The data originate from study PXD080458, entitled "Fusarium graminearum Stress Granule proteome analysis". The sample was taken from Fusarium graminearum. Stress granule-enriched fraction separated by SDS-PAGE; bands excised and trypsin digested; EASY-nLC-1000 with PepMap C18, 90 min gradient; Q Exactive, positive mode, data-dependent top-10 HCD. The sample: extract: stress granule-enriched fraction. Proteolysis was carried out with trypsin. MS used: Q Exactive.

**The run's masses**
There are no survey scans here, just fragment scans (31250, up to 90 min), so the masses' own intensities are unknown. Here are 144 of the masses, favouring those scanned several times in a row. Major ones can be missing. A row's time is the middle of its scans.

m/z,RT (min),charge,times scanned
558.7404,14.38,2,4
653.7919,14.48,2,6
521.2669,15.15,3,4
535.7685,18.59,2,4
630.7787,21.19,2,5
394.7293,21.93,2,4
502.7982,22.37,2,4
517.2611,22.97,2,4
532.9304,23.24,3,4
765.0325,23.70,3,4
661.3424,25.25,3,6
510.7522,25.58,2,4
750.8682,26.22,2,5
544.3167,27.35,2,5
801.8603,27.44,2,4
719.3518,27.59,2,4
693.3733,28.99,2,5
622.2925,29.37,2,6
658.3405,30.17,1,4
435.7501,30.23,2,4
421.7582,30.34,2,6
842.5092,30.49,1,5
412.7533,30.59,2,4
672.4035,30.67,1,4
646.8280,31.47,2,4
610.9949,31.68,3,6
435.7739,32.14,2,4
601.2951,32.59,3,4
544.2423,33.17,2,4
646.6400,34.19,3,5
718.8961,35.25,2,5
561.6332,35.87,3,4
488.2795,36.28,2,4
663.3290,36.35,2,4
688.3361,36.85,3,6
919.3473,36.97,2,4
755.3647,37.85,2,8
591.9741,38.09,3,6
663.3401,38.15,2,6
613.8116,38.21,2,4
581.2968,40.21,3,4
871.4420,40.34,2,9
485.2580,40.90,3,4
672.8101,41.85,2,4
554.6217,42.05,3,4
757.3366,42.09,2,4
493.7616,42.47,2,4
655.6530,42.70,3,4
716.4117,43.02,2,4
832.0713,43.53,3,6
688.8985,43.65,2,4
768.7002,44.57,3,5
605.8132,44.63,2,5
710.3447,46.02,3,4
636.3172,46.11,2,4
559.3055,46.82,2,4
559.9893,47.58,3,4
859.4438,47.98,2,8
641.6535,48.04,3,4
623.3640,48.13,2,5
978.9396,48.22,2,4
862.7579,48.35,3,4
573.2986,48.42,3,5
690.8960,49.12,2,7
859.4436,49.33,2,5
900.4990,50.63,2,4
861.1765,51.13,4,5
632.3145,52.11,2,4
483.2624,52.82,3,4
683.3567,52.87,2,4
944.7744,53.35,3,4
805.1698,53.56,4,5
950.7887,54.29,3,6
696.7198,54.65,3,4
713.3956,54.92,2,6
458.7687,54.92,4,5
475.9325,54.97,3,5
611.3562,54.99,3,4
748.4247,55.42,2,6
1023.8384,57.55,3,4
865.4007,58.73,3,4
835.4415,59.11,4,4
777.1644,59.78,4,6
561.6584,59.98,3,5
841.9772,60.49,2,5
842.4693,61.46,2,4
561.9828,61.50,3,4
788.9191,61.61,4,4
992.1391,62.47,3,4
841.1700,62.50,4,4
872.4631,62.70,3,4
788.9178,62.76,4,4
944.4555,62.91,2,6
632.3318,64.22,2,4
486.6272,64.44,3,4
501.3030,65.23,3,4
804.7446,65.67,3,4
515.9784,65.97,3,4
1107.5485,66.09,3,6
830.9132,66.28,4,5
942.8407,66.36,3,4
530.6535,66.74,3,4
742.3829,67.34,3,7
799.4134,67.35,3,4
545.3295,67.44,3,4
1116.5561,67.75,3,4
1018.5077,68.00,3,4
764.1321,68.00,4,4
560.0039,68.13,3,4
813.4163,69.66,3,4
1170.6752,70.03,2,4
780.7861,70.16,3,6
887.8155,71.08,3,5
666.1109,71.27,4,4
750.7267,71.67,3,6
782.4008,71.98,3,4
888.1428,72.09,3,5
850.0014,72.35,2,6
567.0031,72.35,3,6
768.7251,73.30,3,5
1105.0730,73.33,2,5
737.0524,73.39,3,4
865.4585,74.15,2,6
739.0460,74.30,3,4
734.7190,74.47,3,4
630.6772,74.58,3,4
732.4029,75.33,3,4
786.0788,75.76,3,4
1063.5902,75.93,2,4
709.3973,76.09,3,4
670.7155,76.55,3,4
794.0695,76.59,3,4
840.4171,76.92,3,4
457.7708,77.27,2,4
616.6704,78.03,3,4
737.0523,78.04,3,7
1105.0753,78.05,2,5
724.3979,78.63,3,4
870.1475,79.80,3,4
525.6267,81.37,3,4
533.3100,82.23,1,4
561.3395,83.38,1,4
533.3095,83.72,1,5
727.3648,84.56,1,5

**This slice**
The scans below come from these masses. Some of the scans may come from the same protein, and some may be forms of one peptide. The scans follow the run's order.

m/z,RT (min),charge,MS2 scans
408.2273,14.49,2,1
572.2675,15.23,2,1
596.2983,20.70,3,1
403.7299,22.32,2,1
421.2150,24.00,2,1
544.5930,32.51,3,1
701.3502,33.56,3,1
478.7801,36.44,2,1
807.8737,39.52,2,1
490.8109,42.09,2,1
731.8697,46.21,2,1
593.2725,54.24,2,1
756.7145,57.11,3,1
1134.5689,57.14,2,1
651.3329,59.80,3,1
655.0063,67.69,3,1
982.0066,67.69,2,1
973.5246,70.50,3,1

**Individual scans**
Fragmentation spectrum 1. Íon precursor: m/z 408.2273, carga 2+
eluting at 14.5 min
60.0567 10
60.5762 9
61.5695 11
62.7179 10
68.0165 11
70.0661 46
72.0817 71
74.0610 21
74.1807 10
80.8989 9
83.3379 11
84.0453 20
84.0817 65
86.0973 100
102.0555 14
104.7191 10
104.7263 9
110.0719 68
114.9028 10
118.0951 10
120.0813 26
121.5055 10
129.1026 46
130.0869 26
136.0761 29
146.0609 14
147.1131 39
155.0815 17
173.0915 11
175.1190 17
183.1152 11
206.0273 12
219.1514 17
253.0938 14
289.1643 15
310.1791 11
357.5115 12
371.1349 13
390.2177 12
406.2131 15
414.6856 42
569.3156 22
Interpretation: unassigned

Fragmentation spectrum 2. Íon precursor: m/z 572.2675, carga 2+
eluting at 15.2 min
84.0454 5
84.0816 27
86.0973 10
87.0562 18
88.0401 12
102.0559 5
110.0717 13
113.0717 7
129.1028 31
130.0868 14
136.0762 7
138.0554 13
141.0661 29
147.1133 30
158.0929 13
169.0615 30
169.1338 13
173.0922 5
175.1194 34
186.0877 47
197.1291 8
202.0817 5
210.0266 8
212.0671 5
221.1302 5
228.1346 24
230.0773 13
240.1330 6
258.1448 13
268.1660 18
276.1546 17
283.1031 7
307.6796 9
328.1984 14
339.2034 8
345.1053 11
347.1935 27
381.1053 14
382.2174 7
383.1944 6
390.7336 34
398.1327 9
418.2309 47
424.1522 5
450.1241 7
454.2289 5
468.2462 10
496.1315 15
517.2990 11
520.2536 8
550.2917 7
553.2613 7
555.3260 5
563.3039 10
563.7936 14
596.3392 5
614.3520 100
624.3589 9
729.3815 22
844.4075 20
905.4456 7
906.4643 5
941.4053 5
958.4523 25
Interpretation: ANNDDPVAAEK
Certainty: 99%
Ions assigned: 614.3520 [y_6] | 418.2309 [y_4] | 186.0877 [b_2] | 129.1028 [y_1-H2O] | 147.1133 [y_1] | 169.0615 [b_2-NH3] | 84.0816 [Imm-K-NH3] | 347.1935 [y_3] | 958.4523 [y_9] | 729.3815 [y_7] | 844.4075 [y_8] | 87.0562 [Imm-N] | 268.1660 [int(PVA)] | 276.1546 [y_2] | 130.0868 [y_1-NH3] | 230.0773 [int(ND)] | 158.0929 [a_2] | 169.1338 [int(PV-CO)] | 258.1448 [y_2-H2O] | 88.0401 [Imm-D] | 517.2990 [y_5] | 345.1053 [int(NDD)] | 468.2462 [int(PVAAE)] | 307.6796 [y_6 2+] | 398.1327 [b_4-NH3] | 339.2034 [int(PVAA)] | 197.1291 [int(PV)] | 283.1031 [b_3-NH3] | 383.1944 [int(DPVA)] | 84.0454 [Imm-E-H2O] | 202.0817 [int(ND-CO)] | 102.0559 [Imm-E] | 596.3392 [y_6-H2O]

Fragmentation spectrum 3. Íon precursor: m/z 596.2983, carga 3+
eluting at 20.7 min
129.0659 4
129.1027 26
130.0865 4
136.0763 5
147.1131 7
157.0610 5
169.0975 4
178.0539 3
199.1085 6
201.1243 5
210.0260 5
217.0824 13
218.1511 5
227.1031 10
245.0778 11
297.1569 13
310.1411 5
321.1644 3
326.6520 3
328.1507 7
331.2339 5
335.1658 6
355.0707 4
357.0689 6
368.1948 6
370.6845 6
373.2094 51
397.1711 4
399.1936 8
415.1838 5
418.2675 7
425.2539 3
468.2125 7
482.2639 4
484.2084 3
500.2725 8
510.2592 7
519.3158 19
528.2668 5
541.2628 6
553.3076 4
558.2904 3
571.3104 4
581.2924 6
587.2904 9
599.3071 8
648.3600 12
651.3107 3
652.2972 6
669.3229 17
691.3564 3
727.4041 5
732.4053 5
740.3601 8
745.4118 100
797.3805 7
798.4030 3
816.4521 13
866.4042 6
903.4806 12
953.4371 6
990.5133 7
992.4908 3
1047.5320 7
Interpretation: DEKPAQAGSSAPETSLAK
Certainty: 99%
Ions assigned: 745.4118 [y_7] | 373.2094 [y_7 2+] | 129.1027 [y_1-H2O] | 519.3158 [y_5] | 669.3229 [b_6] | 217.0824 [a_2] | 816.4521 [y_8] | 297.1569 [int(PAQ)] | 903.4806 [y_9] | 648.3600 [y_6] | 245.0778 [b_2] | 227.1031 [b_4-NH3 2+] | 599.3071 [int(PETSLA)] | 399.1936 [b_8 2+] | 740.3601 [b_7] | 797.3805 [b_8] | 328.1507 [int(PET)] | 1047.5320 [y_11] | 147.1131 [y_1] | 990.5133 [y_10] | 418.2675 [y_4] | 953.4371 [b_10-H2O] | 368.1948 [int(PAQA)] | 541.2628 [b_5] | 866.4042 [b_9-H2O] | 335.1658 [b_6 2+] | 370.6845 [b_7 2+] | 652.2972 [b_6-NH3] | 528.2668 [int(PETSL)] | 201.1243 [y_2-NH3] | 218.1511 [y_2] | 415.1838 [int(PETS)] | 310.1411 [int(PET-H2O)] | 727.4041 [y_7-H2O] | 331.2339 [y_3] | 169.0975 [int(PA)] | 129.0659 [int(AG)] | 130.0865 [y_1-NH3] | 651.3107 [b_6-H2O] | 326.6520 [b_6-NH3 2+] | 425.2539 [int(KPAQ)]

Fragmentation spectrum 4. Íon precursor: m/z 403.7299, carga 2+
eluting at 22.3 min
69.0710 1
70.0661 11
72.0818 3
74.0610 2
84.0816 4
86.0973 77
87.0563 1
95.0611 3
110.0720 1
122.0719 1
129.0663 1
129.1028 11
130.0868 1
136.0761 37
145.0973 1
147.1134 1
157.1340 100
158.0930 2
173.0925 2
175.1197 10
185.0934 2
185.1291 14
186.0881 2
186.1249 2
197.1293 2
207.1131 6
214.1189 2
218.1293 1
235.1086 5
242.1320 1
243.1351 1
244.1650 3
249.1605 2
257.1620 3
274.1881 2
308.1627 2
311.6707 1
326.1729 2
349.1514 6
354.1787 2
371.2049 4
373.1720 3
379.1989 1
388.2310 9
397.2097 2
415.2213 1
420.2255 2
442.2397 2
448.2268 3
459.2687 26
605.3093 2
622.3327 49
Interpretation: AIYANVR
Certainty: 99%
Ions assigned: 157.1340 [a_2] | 86.0973 [Imm-L/I] | 622.3327 [y_5] | 136.0761 [Imm-Y] | 459.2687 [y_4] | 185.1291 [b_2] | 175.1197 [y_1] | 388.2310 [y_3] | 349.1514 [int(YAN)] | 207.1131 [int(YA-CO)] | 235.1086 [int(YA)] | 371.2049 [y_3-NH3] | 257.1620 [y_2-NH3] | 72.0818 [Imm-V] | 605.3093 [y_5-NH3] | 214.1189 [int(NV)] | 186.1249 [int(NV-CO)] | 186.0881 [int(AN)] | 274.1881 [y_2] | 158.0930 [y_1-NH3] | 442.2397 [y_4-NH3] | 87.0563 [Imm-N] | 311.6707 [y_5 2+]

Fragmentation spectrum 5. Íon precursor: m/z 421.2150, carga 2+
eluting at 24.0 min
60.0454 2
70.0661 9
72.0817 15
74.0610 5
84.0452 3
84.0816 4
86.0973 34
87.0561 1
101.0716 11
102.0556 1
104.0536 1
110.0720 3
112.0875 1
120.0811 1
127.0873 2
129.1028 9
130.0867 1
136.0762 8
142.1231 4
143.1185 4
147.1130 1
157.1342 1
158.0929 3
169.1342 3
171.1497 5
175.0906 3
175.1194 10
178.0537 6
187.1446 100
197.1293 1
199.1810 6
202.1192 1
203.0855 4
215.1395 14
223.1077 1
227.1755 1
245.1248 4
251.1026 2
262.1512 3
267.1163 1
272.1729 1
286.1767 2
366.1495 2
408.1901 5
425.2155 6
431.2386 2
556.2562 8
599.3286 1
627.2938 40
Interpretation: TIAMYSR
Certainty: 99%
Ions assigned: 187.1446 [a_2] | 627.2938 [y_5] | 86.0973 [Imm-L/I] | 215.1395 [b_2] | 175.1194 [y_1] | 136.0762 [Imm-Y] | 556.2562 [y_4] | 425.2155 [y_3] | 74.0610 [a_1] | 408.1901 [y_3-NH3] | 245.1248 [y_2-NH3] | 203.0855 [int(AM)] | 158.0929 [y_1-NH3] | 262.1512 [y_2] | 175.0906 [int(AM-CO)] | 60.0454 [Imm-S] | 251.1026 [int(YS)] | 286.1767 [b_3] | 366.1495 [int(AMY)] | 223.1077 [int(YS-CO)] | 112.0875 [Imm-R-NH3] | 197.1293 [b_2-H2O] | 104.0536 [Imm-M]

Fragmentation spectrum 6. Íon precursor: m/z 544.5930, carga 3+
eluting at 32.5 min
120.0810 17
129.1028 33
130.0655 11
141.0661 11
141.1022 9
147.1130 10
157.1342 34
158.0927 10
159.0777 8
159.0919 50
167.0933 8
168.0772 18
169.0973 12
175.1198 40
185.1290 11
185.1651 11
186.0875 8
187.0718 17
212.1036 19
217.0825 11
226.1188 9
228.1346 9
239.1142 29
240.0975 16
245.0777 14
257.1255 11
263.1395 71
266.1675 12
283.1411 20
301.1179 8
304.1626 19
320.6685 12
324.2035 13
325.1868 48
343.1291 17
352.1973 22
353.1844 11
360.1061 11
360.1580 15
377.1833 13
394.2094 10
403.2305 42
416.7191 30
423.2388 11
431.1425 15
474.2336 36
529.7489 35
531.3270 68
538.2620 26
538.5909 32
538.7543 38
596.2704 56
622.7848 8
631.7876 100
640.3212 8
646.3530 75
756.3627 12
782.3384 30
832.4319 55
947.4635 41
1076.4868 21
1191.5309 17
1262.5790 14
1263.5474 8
Interpretation: QGAIADEDWDKVER
Certainty: 99%
Ions assigned: 631.7876 [y_10 2+] | 646.3530 [y_5] | 531.3270 [y_4] | 596.2704 [y_9 2+] | 832.4319 [y_6] | 159.0919 [Imm-W] | 403.2305 [y_3] | 947.4635 [y_7] | 175.1198 [y_1] | 538.7543 [y_8 2+] | 474.2336 [y_7 2+] | 529.7489 [y_8-H2O 2+] | 157.1342 [int(AI-CO)] | 538.5909 [prec-H2O 3+] | 416.7191 [y_6 2+] | 782.3384 [b_8-H2O] | 239.1142 [b_3-H2O] | 538.2620 [b_6-H2O] | 352.1973 [b_4-H2O] | 304.1626 [y_2] | 168.0772 [b_2-H2O] | 1191.5309 [y_9] | 187.0718 [int(AD)] | 240.0975 [b_3-NH3] | 431.1425 [int(ADED)] | 1262.5790 [y_10] | 245.0777 [int(DE)] | 266.1675 [y_4 2+] | 217.0825 [int(DE-CO)] | 185.1290 [int(AI)] | 360.1061 [int(DED)] | 353.1844 [b_4-NH3] | 257.1255 [b_3] | 423.2388 [b_5-H2O] | 158.0927 [a_2] | 159.0777 [int(AD-CO)] | 186.0875 [b_2] | 622.7848 [y_10-H2O 2+]

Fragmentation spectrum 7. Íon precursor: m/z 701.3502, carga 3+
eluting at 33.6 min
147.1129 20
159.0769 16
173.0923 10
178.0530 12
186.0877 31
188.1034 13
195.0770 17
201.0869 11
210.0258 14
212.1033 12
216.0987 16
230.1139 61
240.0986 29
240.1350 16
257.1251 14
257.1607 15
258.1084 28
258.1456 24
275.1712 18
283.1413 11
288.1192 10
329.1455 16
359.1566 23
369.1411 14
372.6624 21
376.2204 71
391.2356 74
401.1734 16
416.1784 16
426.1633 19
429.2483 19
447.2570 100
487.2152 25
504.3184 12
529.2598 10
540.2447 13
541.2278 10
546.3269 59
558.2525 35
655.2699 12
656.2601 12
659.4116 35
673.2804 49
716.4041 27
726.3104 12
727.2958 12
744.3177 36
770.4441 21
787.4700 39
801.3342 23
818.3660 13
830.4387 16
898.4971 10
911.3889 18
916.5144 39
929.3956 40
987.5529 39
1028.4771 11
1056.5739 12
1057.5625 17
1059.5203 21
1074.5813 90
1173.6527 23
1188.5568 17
Interpretation: TQEQADAGQVSAEQLVATQK
Certainty: 99%
Ions assigned: 447.2570 [y_4] | 1074.5813 [y_10] | 376.2204 [y_3] | 230.1139 [b_2] | 546.3269 [y_5] | 673.2804 [b_6] | 929.3956 [b_9] | 787.4700 [y_7] | 916.5144 [y_8] | 987.5529 [y_9] | 744.3177 [b_7] | 659.4116 [y_6] | 558.2525 [b_5] | 186.0877 [int(GQ)] | 240.0986 [int(QE-H2O)] | 258.1084 [int(QE)] | 487.2152 [b_4] | 258.1456 [y_2-NH3] | 359.1566 [b_3] | 1173.6527 [y_11] | 801.3342 [b_8] | 770.4441 [y_7-NH3] | 147.1129 [y_1] | 429.2483 [y_4-H2O] | 911.3889 [b_9-H2O] | 275.1712 [y_2] | 1057.5625 [y_10-NH3] | 159.0769 [int(SA)] | 416.1784 [int(SAEQ)] | 329.1455 [int(EQA)] | 257.1607 [y_2-H2O] | 257.1251 [int(AGQ)] | 540.2447 [b_5-H2O] | 726.3104 [b_7-H2O] | 1056.5739 [y_10-H2O] | 727.2958 [b_7-NH3] | 212.1033 [b_2-H2O] | 655.2699 [b_6-H2O] | 656.2601 [b_6-NH3] | 201.0869 [int(AE)] | 288.1192 [int(SAE)] | 541.2278 [b_5-NH3] | 173.0923 [int(AT)] | 898.4971 [y_8-H2O]
Likely interfering peptide: NTEDNNPDIPFK (2+), giving 216.0987 [b_2] | 391.2356 [y_3] | 504.3184 [y_4] | 716.4041 [y_6] | 830.4387 [y_7] | 1059.5203 [y_9] | 1188.5568 [y_10]

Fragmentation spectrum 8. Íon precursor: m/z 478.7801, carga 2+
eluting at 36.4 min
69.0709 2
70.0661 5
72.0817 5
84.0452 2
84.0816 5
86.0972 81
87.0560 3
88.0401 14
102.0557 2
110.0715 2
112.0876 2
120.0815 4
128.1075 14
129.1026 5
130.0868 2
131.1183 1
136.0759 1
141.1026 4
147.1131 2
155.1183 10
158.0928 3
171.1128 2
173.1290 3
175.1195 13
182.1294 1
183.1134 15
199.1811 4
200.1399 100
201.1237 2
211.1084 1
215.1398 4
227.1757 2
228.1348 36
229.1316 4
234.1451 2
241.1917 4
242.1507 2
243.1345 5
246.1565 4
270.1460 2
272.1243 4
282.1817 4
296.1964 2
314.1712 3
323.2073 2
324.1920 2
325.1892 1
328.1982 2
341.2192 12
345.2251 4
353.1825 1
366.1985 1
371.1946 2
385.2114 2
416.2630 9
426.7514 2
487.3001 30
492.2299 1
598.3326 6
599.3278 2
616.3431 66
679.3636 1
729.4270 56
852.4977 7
Interpretation: NLIEAAVAR
Certainty: 99%
Ions assigned: 200.1399 [a_2] | 86.0972 [Imm-L/I] | 616.3431 [y_6] | 729.4270 [y_7] | 228.1348 [b_2] | 487.3001 [y_5] | 175.1195 [y_1] | 341.2192 [b_3] | 416.2630 [y_4] | 598.3326 [y_6-H2O] | 243.1345 [int(IE)] | 72.0817 [Imm-V] | 272.1243 [int(EAA)] | 199.1811 [int(LI-CO)] | 229.1316 [y_2-NH3] | 345.2251 [y_3] | 246.1565 [y_2] | 215.1398 [int(IE-CO)] | 87.0560 [a_1] | 314.1712 [int(IEA)] | 158.0928 [y_1-NH3] | 371.1946 [int(EAAV)] | 102.0557 [Imm-E] | 84.0452 [Imm-E-H2O] | 328.1982 [y_3-NH3] | 385.2114 [int(IEAA)] | 242.1507 [int(AAV)] | 324.1920 [b_3-NH3] | 323.2073 [b_3-H2O] | 227.1757 [int(LI)] | 171.1128 [int(AV)] | 112.0876 [Imm-R-NH3] | 211.1084 [b_2-NH3]

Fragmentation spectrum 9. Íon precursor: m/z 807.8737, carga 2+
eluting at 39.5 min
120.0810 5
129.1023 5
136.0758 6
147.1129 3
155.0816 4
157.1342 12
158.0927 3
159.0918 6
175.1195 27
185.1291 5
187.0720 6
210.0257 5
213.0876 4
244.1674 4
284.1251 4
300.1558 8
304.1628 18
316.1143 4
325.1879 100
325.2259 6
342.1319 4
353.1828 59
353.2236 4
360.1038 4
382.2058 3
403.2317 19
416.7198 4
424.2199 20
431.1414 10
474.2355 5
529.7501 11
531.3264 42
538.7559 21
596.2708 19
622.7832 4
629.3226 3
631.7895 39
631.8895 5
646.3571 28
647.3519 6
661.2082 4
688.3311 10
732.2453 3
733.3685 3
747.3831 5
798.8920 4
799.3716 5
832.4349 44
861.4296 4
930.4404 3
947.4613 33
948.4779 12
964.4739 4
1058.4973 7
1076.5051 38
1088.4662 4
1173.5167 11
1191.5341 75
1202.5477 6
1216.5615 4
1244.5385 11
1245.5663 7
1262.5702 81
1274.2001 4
Against scan 6, the neutral mass is about 17.02 Da lighter. The peaks in common include scan 6's y_6, y_7, y_7 2+, y_8 2+, y_9, y_9 2+, y_10 and y_10 2+.
Interpretation: (pyro)-QGAIADEDWDKVER
Certainty: 99%
Ions assigned: 325.1879 [a_4] | 1262.5702 [y_10] | 1191.5341 [y_9] | 353.1828 [b_4] | 832.4349 [y_6] | 531.3264 [y_4] | 631.7895 [y_10 2+] | 1076.5051 [y_8] | 947.4613 [y_7] | 646.3571 [y_5] | 175.1195 [y_1] | 538.7559 [y_8 2+] | 424.2199 [b_5] | 596.2708 [y_9 2+] | 403.2317 [y_3] | 304.1628 [y_2] | 157.1342 [int(AI-CO)] | 529.7501 [y_8-H2O 2+] | 1173.5167 [y_9-H2O] | 431.1414 [int(ADED)] | 688.3311 [y_11 2+] | 300.1558 [int(IAD)] | 1058.4973 [y_8-H2O] | 187.0720 [int(AD)] | 159.0918 [Imm-W] | 185.1291 [int(AI)] | 474.2355 [y_7 2+] | 622.7832 [y_10-H2O 2+] | 316.1143 [int(ADE)] | 360.1038 [int(DED)] | 629.3226 [y_5-NH3] | 930.4404 [y_7-NH3] | 158.0927 [y_1-NH3]

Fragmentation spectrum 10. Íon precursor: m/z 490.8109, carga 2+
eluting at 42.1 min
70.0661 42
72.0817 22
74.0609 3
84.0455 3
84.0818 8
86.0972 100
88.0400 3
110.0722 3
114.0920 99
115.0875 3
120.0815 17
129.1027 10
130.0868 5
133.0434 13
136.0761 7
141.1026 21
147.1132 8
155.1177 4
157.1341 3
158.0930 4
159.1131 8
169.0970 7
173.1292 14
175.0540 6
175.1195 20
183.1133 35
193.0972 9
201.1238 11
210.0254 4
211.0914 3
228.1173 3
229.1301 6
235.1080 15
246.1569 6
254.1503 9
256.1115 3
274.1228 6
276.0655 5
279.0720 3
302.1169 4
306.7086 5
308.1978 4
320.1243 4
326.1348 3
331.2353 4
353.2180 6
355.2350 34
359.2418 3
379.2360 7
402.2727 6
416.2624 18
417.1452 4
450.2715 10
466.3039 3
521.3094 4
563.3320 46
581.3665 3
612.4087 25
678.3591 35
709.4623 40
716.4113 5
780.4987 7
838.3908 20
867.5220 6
Interpretation: LSAPPIAALK
Certainty: 99%
Ions assigned: 86.0972 [Imm-L/I] | 70.0661 [Imm-P] | 709.4623 [y_7] | 183.1133 [b_2-H2O] | 355.2350 [y_7 2+] | 612.4087 [y_6] | 141.1026 [int(AP-CO)] | 173.1292 [a_2] | 201.1238 [b_2] | 450.2715 [int(PPIAA)] | 129.1027 [y_1-H2O] | 254.1503 [b_3-H2O] | 147.1132 [y_1] | 84.0818 [Imm-K-NH3] | 780.4987 [y_8] | 169.0970 [int(AP)] | 379.2360 [int(APPI)] | 353.2180 [int(PIAA)] | 402.2727 [y_4] | 306.7086 [y_6 2+] | 130.0868 [y_1-NH3] | 308.1978 [int(PPI)] | 331.2353 [y_3] | 466.3039 [int(PIAAL)]

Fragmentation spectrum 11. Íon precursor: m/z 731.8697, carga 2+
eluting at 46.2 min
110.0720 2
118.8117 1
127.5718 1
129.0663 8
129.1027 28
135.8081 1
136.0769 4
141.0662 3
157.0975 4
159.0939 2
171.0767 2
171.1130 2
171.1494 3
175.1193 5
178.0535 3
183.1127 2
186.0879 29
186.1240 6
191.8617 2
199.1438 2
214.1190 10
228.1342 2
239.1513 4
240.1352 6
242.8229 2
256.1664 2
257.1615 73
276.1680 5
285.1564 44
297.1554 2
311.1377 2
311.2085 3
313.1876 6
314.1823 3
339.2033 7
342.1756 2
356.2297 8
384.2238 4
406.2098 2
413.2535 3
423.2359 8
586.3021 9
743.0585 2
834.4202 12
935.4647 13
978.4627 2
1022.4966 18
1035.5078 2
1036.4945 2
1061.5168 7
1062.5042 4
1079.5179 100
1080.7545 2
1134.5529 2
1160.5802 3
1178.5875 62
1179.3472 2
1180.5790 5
Interpretation: AGGVVGSTTFYFTR
Certainty: 99%
Ions assigned: 1079.5179 [y_9] | 257.1615 [a_4] | 1178.5875 [y_10] | 285.1564 [b_4] | 186.0879 [b_3] | 129.1027 [int(GV-CO)] | 1022.4966 [y_8] | 935.4647 [y_7] | 834.4202 [y_6] | 214.1190 [int(GGV)] | 586.3021 [y_4] | 356.2297 [a_5] | 129.0663 [b_2] | 423.2359 [y_3] | 1061.5168 [y_9-H2O] | 313.1876 [int(GGVV)] | 175.1193 [y_1] | 276.1680 [y_2] | 384.2238 [b_5] | 157.0975 [int(GV)] | 136.0769 [Imm-Y] | 171.1494 [int(VV-CO)] | 1160.5802 [y_10-H2O] | 256.1664 [int(GVV)] | 406.2098 [y_3-NH3] | 311.1377 [int(FY)] | 199.1438 [int(VV)]

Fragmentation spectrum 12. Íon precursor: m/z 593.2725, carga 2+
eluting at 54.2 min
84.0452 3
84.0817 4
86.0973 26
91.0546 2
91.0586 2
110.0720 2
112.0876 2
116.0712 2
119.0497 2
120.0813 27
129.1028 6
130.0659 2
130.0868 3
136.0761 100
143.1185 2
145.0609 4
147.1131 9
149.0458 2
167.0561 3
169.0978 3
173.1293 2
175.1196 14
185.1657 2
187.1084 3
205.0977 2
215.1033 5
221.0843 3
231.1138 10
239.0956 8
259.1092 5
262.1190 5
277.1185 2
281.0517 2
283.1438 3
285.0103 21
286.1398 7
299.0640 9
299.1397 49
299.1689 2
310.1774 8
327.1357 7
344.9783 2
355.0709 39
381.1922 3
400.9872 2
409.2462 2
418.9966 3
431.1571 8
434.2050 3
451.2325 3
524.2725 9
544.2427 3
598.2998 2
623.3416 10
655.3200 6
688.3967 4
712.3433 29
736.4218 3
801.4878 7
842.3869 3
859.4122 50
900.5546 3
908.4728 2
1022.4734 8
Interpretation: YYFGGFFER
Certainty: 99%
Ions assigned: 136.0761 [Imm-Y] | 859.4122 [y_7] | 299.1397 [a_2] | 712.3433 [y_6] | 120.0813 [Imm-F] | 175.1196 [y_1] | 1022.4734 [y_8] | 327.1357 [b_2] | 655.3200 [y_5] | 262.1190 [int(FGG)] | 259.1092 [int(FE-H2O)] | 434.2050 [y_3-NH3] | 84.0452 [Imm-E-H2O] | 451.2325 [y_3] | 842.3869 [y_7-NH3] | 277.1185 [int(FE)] | 205.0977 [int(FG)] | 112.0876 [Imm-R-NH3] | 598.2998 [y_4]

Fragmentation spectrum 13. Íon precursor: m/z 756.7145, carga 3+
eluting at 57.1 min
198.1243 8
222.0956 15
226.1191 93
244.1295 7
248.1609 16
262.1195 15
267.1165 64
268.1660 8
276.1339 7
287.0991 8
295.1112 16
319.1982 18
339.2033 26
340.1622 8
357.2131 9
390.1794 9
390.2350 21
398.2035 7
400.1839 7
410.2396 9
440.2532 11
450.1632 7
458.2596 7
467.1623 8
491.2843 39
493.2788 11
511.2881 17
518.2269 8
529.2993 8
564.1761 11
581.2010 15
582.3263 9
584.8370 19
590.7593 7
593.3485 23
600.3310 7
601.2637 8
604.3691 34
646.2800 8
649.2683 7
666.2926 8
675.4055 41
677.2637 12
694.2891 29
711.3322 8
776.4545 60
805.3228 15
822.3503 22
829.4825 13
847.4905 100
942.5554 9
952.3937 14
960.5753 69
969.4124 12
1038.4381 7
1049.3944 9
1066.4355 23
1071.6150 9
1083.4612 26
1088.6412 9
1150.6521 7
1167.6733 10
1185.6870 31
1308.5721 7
Interpretation: MYGDNIQFNPQLATAITAATK
Certainty: 99%
Ions assigned: 847.4905 [y_9] | 226.1191 [int(PQ)] | 960.5753 [y_10] | 267.1165 [a_2] | 776.4545 [y_8] | 675.4055 [y_7] | 491.2843 [y_5] | 604.3691 [y_6] | 1185.6870 [y_12] | 694.2891 [b_6] | 339.2033 [int(PQL)] | 1083.4612 [b_9] | 1066.4355 [b_9-NH3] | 593.3485 [y_12 2+] | 822.3503 [b_7] | 390.2350 [y_4] | 584.8370 [y_12-NH3 2+] | 319.1982 [y_3] | 511.2881 [int(PQLAT)] | 295.1112 [b_2] | 248.1609 [y_2] | 262.1195 [int(FN)] | 805.3228 [b_7-NH3] | 581.2010 [b_5] | 952.3937 [b_8-NH3] | 829.4825 [y_9-H2O] | 969.4124 [b_8] | 677.2637 [b_6-NH3] | 564.1761 [b_5-NH3] | 1167.6733 [y_12-H2O] | 1088.6412 [y_11] | 390.1794 [int(QFN)] | 410.2396 [int(PQLA)] | 357.2131 [int(LATA)] | 1071.6150 [y_11-NH3] | 582.3263 [int(PQLATA)] | 340.1622 [int(NPQ)] | 287.0991 [int(GDN)] | 198.1243 [int(PQ-CO)] | 467.1623 [b_4] | 666.2926 [a_6] | 400.1839 [int(GDNI)] | 1308.5721 [b_11] | 244.1295 [int(ATA)] | 276.1339 [int(QF)] | 450.1632 [int(YGDN)]

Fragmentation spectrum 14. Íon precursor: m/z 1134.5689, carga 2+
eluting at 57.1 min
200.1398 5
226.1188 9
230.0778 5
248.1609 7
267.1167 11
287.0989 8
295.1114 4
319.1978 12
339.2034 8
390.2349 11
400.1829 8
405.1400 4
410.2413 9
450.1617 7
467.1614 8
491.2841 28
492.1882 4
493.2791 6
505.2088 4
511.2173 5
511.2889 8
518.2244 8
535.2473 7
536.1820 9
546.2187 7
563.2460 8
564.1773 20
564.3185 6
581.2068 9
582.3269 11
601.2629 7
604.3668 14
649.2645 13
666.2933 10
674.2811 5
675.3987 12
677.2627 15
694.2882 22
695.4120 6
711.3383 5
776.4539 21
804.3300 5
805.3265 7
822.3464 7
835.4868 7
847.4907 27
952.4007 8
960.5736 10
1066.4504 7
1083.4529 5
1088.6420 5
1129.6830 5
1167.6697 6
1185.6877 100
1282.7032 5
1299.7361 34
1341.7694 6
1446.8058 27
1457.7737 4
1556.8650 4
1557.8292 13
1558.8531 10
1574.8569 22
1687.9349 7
Same neutral mass as scan 13, in a different charge state and at about the same time. Shared peaks include that scan's y_5, y_6, y_7, y_8, y_9, y_10, y_11 and y_12.
Interpretation: MYGDNIQFNPQLATAITAATK
Certainty: 99%
Ions assigned: 1185.6877 [y_12] | 1299.7361 [y_13] | 491.2841 [y_5] | 847.4907 [y_9] | 1446.8058 [y_14] | 1574.8569 [y_15] | 694.2882 [b_6] | 776.4539 [y_8] | 564.1773 [b_5-NH3] | 677.2627 [b_6-NH3] | 604.3668 [y_6] | 1557.8292 [y_15-NH3] | 319.1978 [y_3] | 675.3987 [y_7] | 390.2349 [y_4] | 582.3269 [int(PQLATA)] | 267.1167 [a_2] | 666.2933 [a_6] | 960.5736 [y_10] | 226.1188 [int(PQ)] | 410.2413 [int(PQLA)] | 581.2068 [b_5] | 511.2889 [int(PQLAT)] | 467.1614 [b_4] | 400.1829 [int(GDNI)] | 287.0989 [int(GDN)] | 339.2034 [int(PQL)] | 805.3265 [b_7-NH3] | 822.3464 [b_7] | 1687.9349 [y_16] | 450.1617 [int(YGDN)] | 248.1609 [y_2] | 1167.6697 [y_12-H2O] | 1282.7032 [y_13-NH3] | 230.0778 [int(DN)] | 1088.6420 [y_11] | 1083.4529 [b_9] | 804.3300 [b_7-H2O] | 295.1114 [b_2]

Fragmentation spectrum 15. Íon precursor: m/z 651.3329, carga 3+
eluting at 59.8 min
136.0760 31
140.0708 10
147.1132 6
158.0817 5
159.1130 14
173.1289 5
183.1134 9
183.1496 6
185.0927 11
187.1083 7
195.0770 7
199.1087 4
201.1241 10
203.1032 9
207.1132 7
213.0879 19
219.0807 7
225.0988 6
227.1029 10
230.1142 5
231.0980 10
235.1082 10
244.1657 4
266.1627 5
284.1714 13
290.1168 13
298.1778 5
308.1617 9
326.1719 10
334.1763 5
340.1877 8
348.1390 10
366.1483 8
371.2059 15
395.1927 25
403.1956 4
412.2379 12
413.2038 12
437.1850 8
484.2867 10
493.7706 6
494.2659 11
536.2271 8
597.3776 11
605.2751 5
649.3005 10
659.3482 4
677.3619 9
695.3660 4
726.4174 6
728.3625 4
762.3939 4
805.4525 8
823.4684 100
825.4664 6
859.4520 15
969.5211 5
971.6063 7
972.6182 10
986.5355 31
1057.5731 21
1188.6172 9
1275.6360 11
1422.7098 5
Interpretation: ETISVFSMAYPELLSHK
Certainty: 99%
Ions assigned: 823.4684 [y_7] | 136.0760 [Imm-Y] | 986.5355 [y_8] | 1057.5731 [y_9] | 213.0879 [b_2-H2O] | 371.2059 [y_3] | 159.1130 [int(SV-CO)] | 290.1168 [int(SMA)] | 284.1714 [y_2] | 412.2379 [y_7 2+] | 413.2038 [b_4-H2O] | 1275.6360 [y_11] | 597.3776 [y_5] | 326.1719 [b_3-H2O] | 227.1029 [int(PE)] | 348.1390 [int(FSM-H2O)] | 231.0980 [b_2] | 235.1082 [int(FS)] | 484.2867 [y_4] | 201.1241 [int(IS)] | 677.3619 [b_6] | 183.1134 [int(IS-H2O)] | 203.1032 [a_2] | 1188.6172 [y_10] | 437.1850 [int(FSMA)] | 340.1877 [int(PEL)] | 805.4525 [y_7-H2O] | 366.1483 [int(FSM)] | 207.1132 [int(FS-CO)] | 187.1083 [int(SV)] | 219.0807 [int(SM)] | 493.7706 [y_8 2+] | 147.1132 [y_1] | 726.4174 [y_6] | 225.0988 [int(SH)] | 266.1627 [y_2-H2O] | 1422.7098 [y_12] | 173.1289 [int(IS-CO)] | 334.1763 [int(SVF)] | 659.3482 [b_6-H2O] | 199.1087 [int(PE-CO)]

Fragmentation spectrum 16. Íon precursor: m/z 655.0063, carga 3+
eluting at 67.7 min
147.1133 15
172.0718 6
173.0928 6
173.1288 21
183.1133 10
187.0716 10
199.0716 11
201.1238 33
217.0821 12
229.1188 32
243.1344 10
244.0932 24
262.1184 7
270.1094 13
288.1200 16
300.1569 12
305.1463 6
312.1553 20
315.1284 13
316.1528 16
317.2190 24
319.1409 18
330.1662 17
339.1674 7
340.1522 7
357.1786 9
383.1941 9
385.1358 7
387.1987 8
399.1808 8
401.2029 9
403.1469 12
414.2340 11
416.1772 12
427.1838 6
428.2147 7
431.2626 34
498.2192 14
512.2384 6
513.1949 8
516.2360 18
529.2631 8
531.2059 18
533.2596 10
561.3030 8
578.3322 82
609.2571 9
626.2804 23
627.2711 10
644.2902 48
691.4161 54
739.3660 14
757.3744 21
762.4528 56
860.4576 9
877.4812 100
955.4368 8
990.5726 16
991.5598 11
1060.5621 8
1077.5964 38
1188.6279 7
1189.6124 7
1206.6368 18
Interpretation: IDTADQIESLDALFNGIK
Certainty: 99%
Ions assigned: 877.4812 [y_8] | 578.3322 [y_5] | 762.4528 [y_7] | 691.4161 [y_6] | 644.2902 [b_6] | 1077.5964 [y_10] | 431.2626 [y_4] | 201.1238 [a_2] | 229.1188 [b_2] | 244.0932 [int(DQ)] | 317.2190 [y_3] | 626.2804 [b_6-H2O] | 757.3744 [b_7] | 312.1553 [b_3-H2O] | 1206.6368 [y_11] | 319.1409 [int(FNG)] | 516.2360 [b_5] | 330.1662 [b_3] | 316.1528 [int(SLD)] | 990.5726 [y_9] | 288.1200 [int(DTA)] | 147.1133 [y_1] | 498.2192 [b_5-H2O] | 739.3660 [b_7-H2O] | 270.1094 [int(DTA-H2O)] | 315.1284 [int(ADQ)] | 416.1772 [int(TADQ)] | 300.1569 [int(LDA)] | 217.0821 [int(DT)] | 403.1469 [int(DTAD)] | 199.0716 [int(DT-H2O)] | 414.2340 [y_4-NH3] | 187.0716 [int(AD)] | 243.1344 [int(IE)] | 383.1941 [b_4-H2O] | 357.1786 [int(DQI)] | 860.4576 [y_8-NH3] | 401.2029 [b_4] | 561.3030 [y_5-NH3] | 955.4368 [b_9-H2O] | 1060.5621 [y_10-NH3] | 428.2147 [int(ADQI)] | 1188.6279 [y_11-H2O] | 262.1184 [int(FN)] | 1189.6124 [y_11-NH3] | 173.0928 [int(TA)] | 172.0718 [int(NG)]

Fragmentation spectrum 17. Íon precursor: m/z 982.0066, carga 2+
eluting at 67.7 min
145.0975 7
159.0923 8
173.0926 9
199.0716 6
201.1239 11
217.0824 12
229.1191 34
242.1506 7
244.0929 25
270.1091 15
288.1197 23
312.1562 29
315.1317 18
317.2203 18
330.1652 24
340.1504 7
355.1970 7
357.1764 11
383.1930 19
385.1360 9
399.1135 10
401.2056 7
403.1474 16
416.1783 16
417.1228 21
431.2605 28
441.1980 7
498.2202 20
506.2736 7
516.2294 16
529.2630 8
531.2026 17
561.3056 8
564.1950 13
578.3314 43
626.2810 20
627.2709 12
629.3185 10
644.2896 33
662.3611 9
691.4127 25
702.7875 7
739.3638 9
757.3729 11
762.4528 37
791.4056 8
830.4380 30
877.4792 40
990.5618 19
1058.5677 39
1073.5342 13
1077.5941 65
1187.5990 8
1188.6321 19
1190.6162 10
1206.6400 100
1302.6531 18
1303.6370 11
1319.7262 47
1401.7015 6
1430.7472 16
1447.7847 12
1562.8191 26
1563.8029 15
The same neutral mass as scan 16, at another charge and at about the same time. The peaks in common include that scan's y_4, y_5, y_6, y_7, y_8, y_9, y_10 and y_11.
Interpretation: IDTADQIESLDALFNGIK
Certainty: 99%
Ions assigned: 1206.6400 [y_11] | 1077.5941 [y_10] | 1319.7262 [y_12] | 578.3314 [y_5] | 877.4792 [y_8] | 762.4528 [y_7] | 229.1191 [b_2] | 644.2896 [b_6] | 312.1562 [b_3-H2O] | 431.2605 [y_4] | 1562.8191 [y_14] | 244.0929 [int(DQ)] | 691.4127 [y_6] | 330.1652 [b_3] | 288.1197 [int(DTA)] | 626.2810 [b_6-H2O] | 498.2202 [b_5-H2O] | 383.1930 [b_4-H2O] | 990.5618 [y_9] | 1188.6321 [y_11-H2O] | 315.1317 [int(ADQ)] | 317.2203 [y_3] | 516.2294 [b_5] | 416.1783 [int(TADQ)] | 403.1474 [int(DTAD)] | 1430.7472 [y_13-NH3] | 270.1091 [int(DTA-H2O)] | 1447.7847 [y_13] | 217.0824 [int(DT)] | 627.2709 [b_6-NH3] | 201.1239 [a_2] | 757.3729 [b_7] | 357.1764 [int(DQI)] | 173.0926 [int(TA)] | 739.3638 [b_7-H2O] | 561.3056 [y_5-NH3] | 242.1506 [int(QI)] | 401.2056 [b_4] | 145.0975 [int(TA-CO)] | 199.0716 [int(DT-H2O)]

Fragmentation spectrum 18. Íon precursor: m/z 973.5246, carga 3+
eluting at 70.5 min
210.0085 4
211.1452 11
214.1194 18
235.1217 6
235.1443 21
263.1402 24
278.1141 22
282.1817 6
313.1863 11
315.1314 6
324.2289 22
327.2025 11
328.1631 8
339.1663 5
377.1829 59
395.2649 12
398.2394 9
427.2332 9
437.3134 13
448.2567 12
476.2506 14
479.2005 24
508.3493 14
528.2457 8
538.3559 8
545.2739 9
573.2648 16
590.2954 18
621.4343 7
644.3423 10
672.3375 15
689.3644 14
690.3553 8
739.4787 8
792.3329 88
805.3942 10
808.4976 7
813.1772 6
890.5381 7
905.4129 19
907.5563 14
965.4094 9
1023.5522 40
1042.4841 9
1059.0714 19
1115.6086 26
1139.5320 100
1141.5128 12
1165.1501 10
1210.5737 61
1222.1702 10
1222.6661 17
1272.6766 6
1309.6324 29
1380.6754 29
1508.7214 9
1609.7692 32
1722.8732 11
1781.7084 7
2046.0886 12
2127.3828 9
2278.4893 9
Interpretation: VYNVNVLAPLLLTQAVAPHLPTDC(cam)SGR
Certainty: 99%
Ions assigned: 1139.5320 [y_10] | 792.3329 [y_7] | 1210.5737 [y_11] | 377.1829 [b_3] | 1023.5522 [y_19 2+] | 1609.7692 [y_15] | 1309.6324 [y_12] | 1380.6754 [y_13] | 1115.6086 [y_21 2+] | 263.1402 [b_2] | 479.2005 [y_4] | 278.1141 [int(YN)] | 324.2289 [int(PLL)] | 235.1443 [a_2] | 905.4129 [y_8] | 1059.0714 [y_20 2+] | 214.1194 [int(NV)] | 590.2954 [b_5] | 1222.6661 [y_23 2+ 13C] | 573.2648 [b_5-NH3] | 672.3375 [b_6-NH3] | 689.3644 [b_6] | 476.2506 [b_4] | 437.3134 [int(PLLL)] | 395.2649 [int(LAPL)] | 448.2567 [a_4] | 2046.0886 [y_19] | 313.1863 [int(VNV)] | 1722.8732 [y_16] | 327.2025 [int(NVL)] | 211.1452 [int(PL)] | 1165.1501 [y_22 2+] | 805.3942 [y_15 2+] | 1222.1702 [y_23 2+] | 427.2332 [int(NVNV)] | 1508.7214 [y_14] | 1042.4841 [y_9] | 398.2394 [int(NVLA)] | 328.1631 [int(NVN)] | 282.1817 [int(LAP)] | 235.1217 [int(PH)]

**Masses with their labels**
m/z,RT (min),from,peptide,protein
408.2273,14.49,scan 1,no label,-
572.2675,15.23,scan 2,ANNDDPVAAEK,Phosphatidylinositol transfer protein SFH5 (A0A2H3GTG9)
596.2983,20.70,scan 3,DEKPAQAGSSAPETSLAK,Phosphatidylinositol transfer protein SFH5 (A0A2H3GTG9)
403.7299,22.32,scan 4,AIYANVR,Transcriptional regulatory protein (A0A4U9EQL6)
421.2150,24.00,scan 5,TIAMYSR,Transcriptional regulatory protein (A0A4U9EQL6)
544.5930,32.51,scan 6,QGAIADEDWDKVER,Transcriptional regulatory protein (A0A4U9EQL6)
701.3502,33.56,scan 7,TQEQADAGQVSAEQLVATQK,Cobalamin-independent methionine synthase MetE C-terminal/archaeal domain-containing protein (A0A2H3FLX8)
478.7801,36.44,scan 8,NLIEAAVAR,Transcriptional regulatory protein (A0A4U9EQL6)
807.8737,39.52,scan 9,(pyro)-QGAIADEDWDKVER,Transcriptional regulatory protein (A0A4U9EQL6)
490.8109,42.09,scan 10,LSAPPIAALK,Cobalamin-independent methionine synthase MetE C-terminal/archaeal domain-containing protein (A0A2H3FLX8)
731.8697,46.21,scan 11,AGGVVGSTTFYFTR,Transcriptional regulatory protein (A0A4U9EQL6)
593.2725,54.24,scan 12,YYFGGFFER,Cobalamin-independent methionine synthase MetE C-terminal/archaeal domain-containing protein (A0A2H3FLX8)
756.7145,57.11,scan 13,MYGDNIQFNPQLATAITAATK,Transcriptional regulatory protein (A0A4U9EQL6)
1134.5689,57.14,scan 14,MYGDNIQFNPQLATAITAATK,Transcriptional regulatory protein (A0A4U9EQL6)
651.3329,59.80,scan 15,ETISVFSMAYPELLSHK,Phosphatidylinositol transfer protein SFH5 (A0A2H3GTG9)
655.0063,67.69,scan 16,IDTADQIESLDALFNGIK,Transcriptional regulatory protein (A0A4U9EQL6)
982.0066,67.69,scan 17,IDTADQIESLDALFNGIK,Transcriptional regulatory protein (A0A4U9EQL6)
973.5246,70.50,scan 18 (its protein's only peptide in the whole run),VYNVNVLAPLLLTQAVAPHLPTDC(cam)SGR,Ketoreductase domain-containing protein (A0A2H3H1H6) (rests on one peptide)

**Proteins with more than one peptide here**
- Scans 2, 3 and 15: 3 peptides of Phosphatidylinositol transfer protein SFH5 (FUG_LOCUS251667, A0A2H3GTG9, Gibberella zeae). These scans cover residues 40-57, 97-107 and 232-248 of its 448 residues.
- Scans 4, 5, 6, 8, 9, 11, 13, 14, 16 and 17: 7 peptides of Transcriptional regulatory protein (FUG_LOCUS507908, A0A4U9EQL6, Gibberella zeae). These scans cover residues 72-99, 105-113, 162-175, 255-272 and 279-299 of its 303 residues.
- Scans 7, 10 and 12: 3 peptides of Cobalamin-independent methionine synthase MetE C-terminal/archaeal domain-containing protein (FUG_LOCUS114570, A0A2H3FLX8, Gibberella zeae). These scans cover residues 70-89, 116-124 and 141-150 of its 442 residues.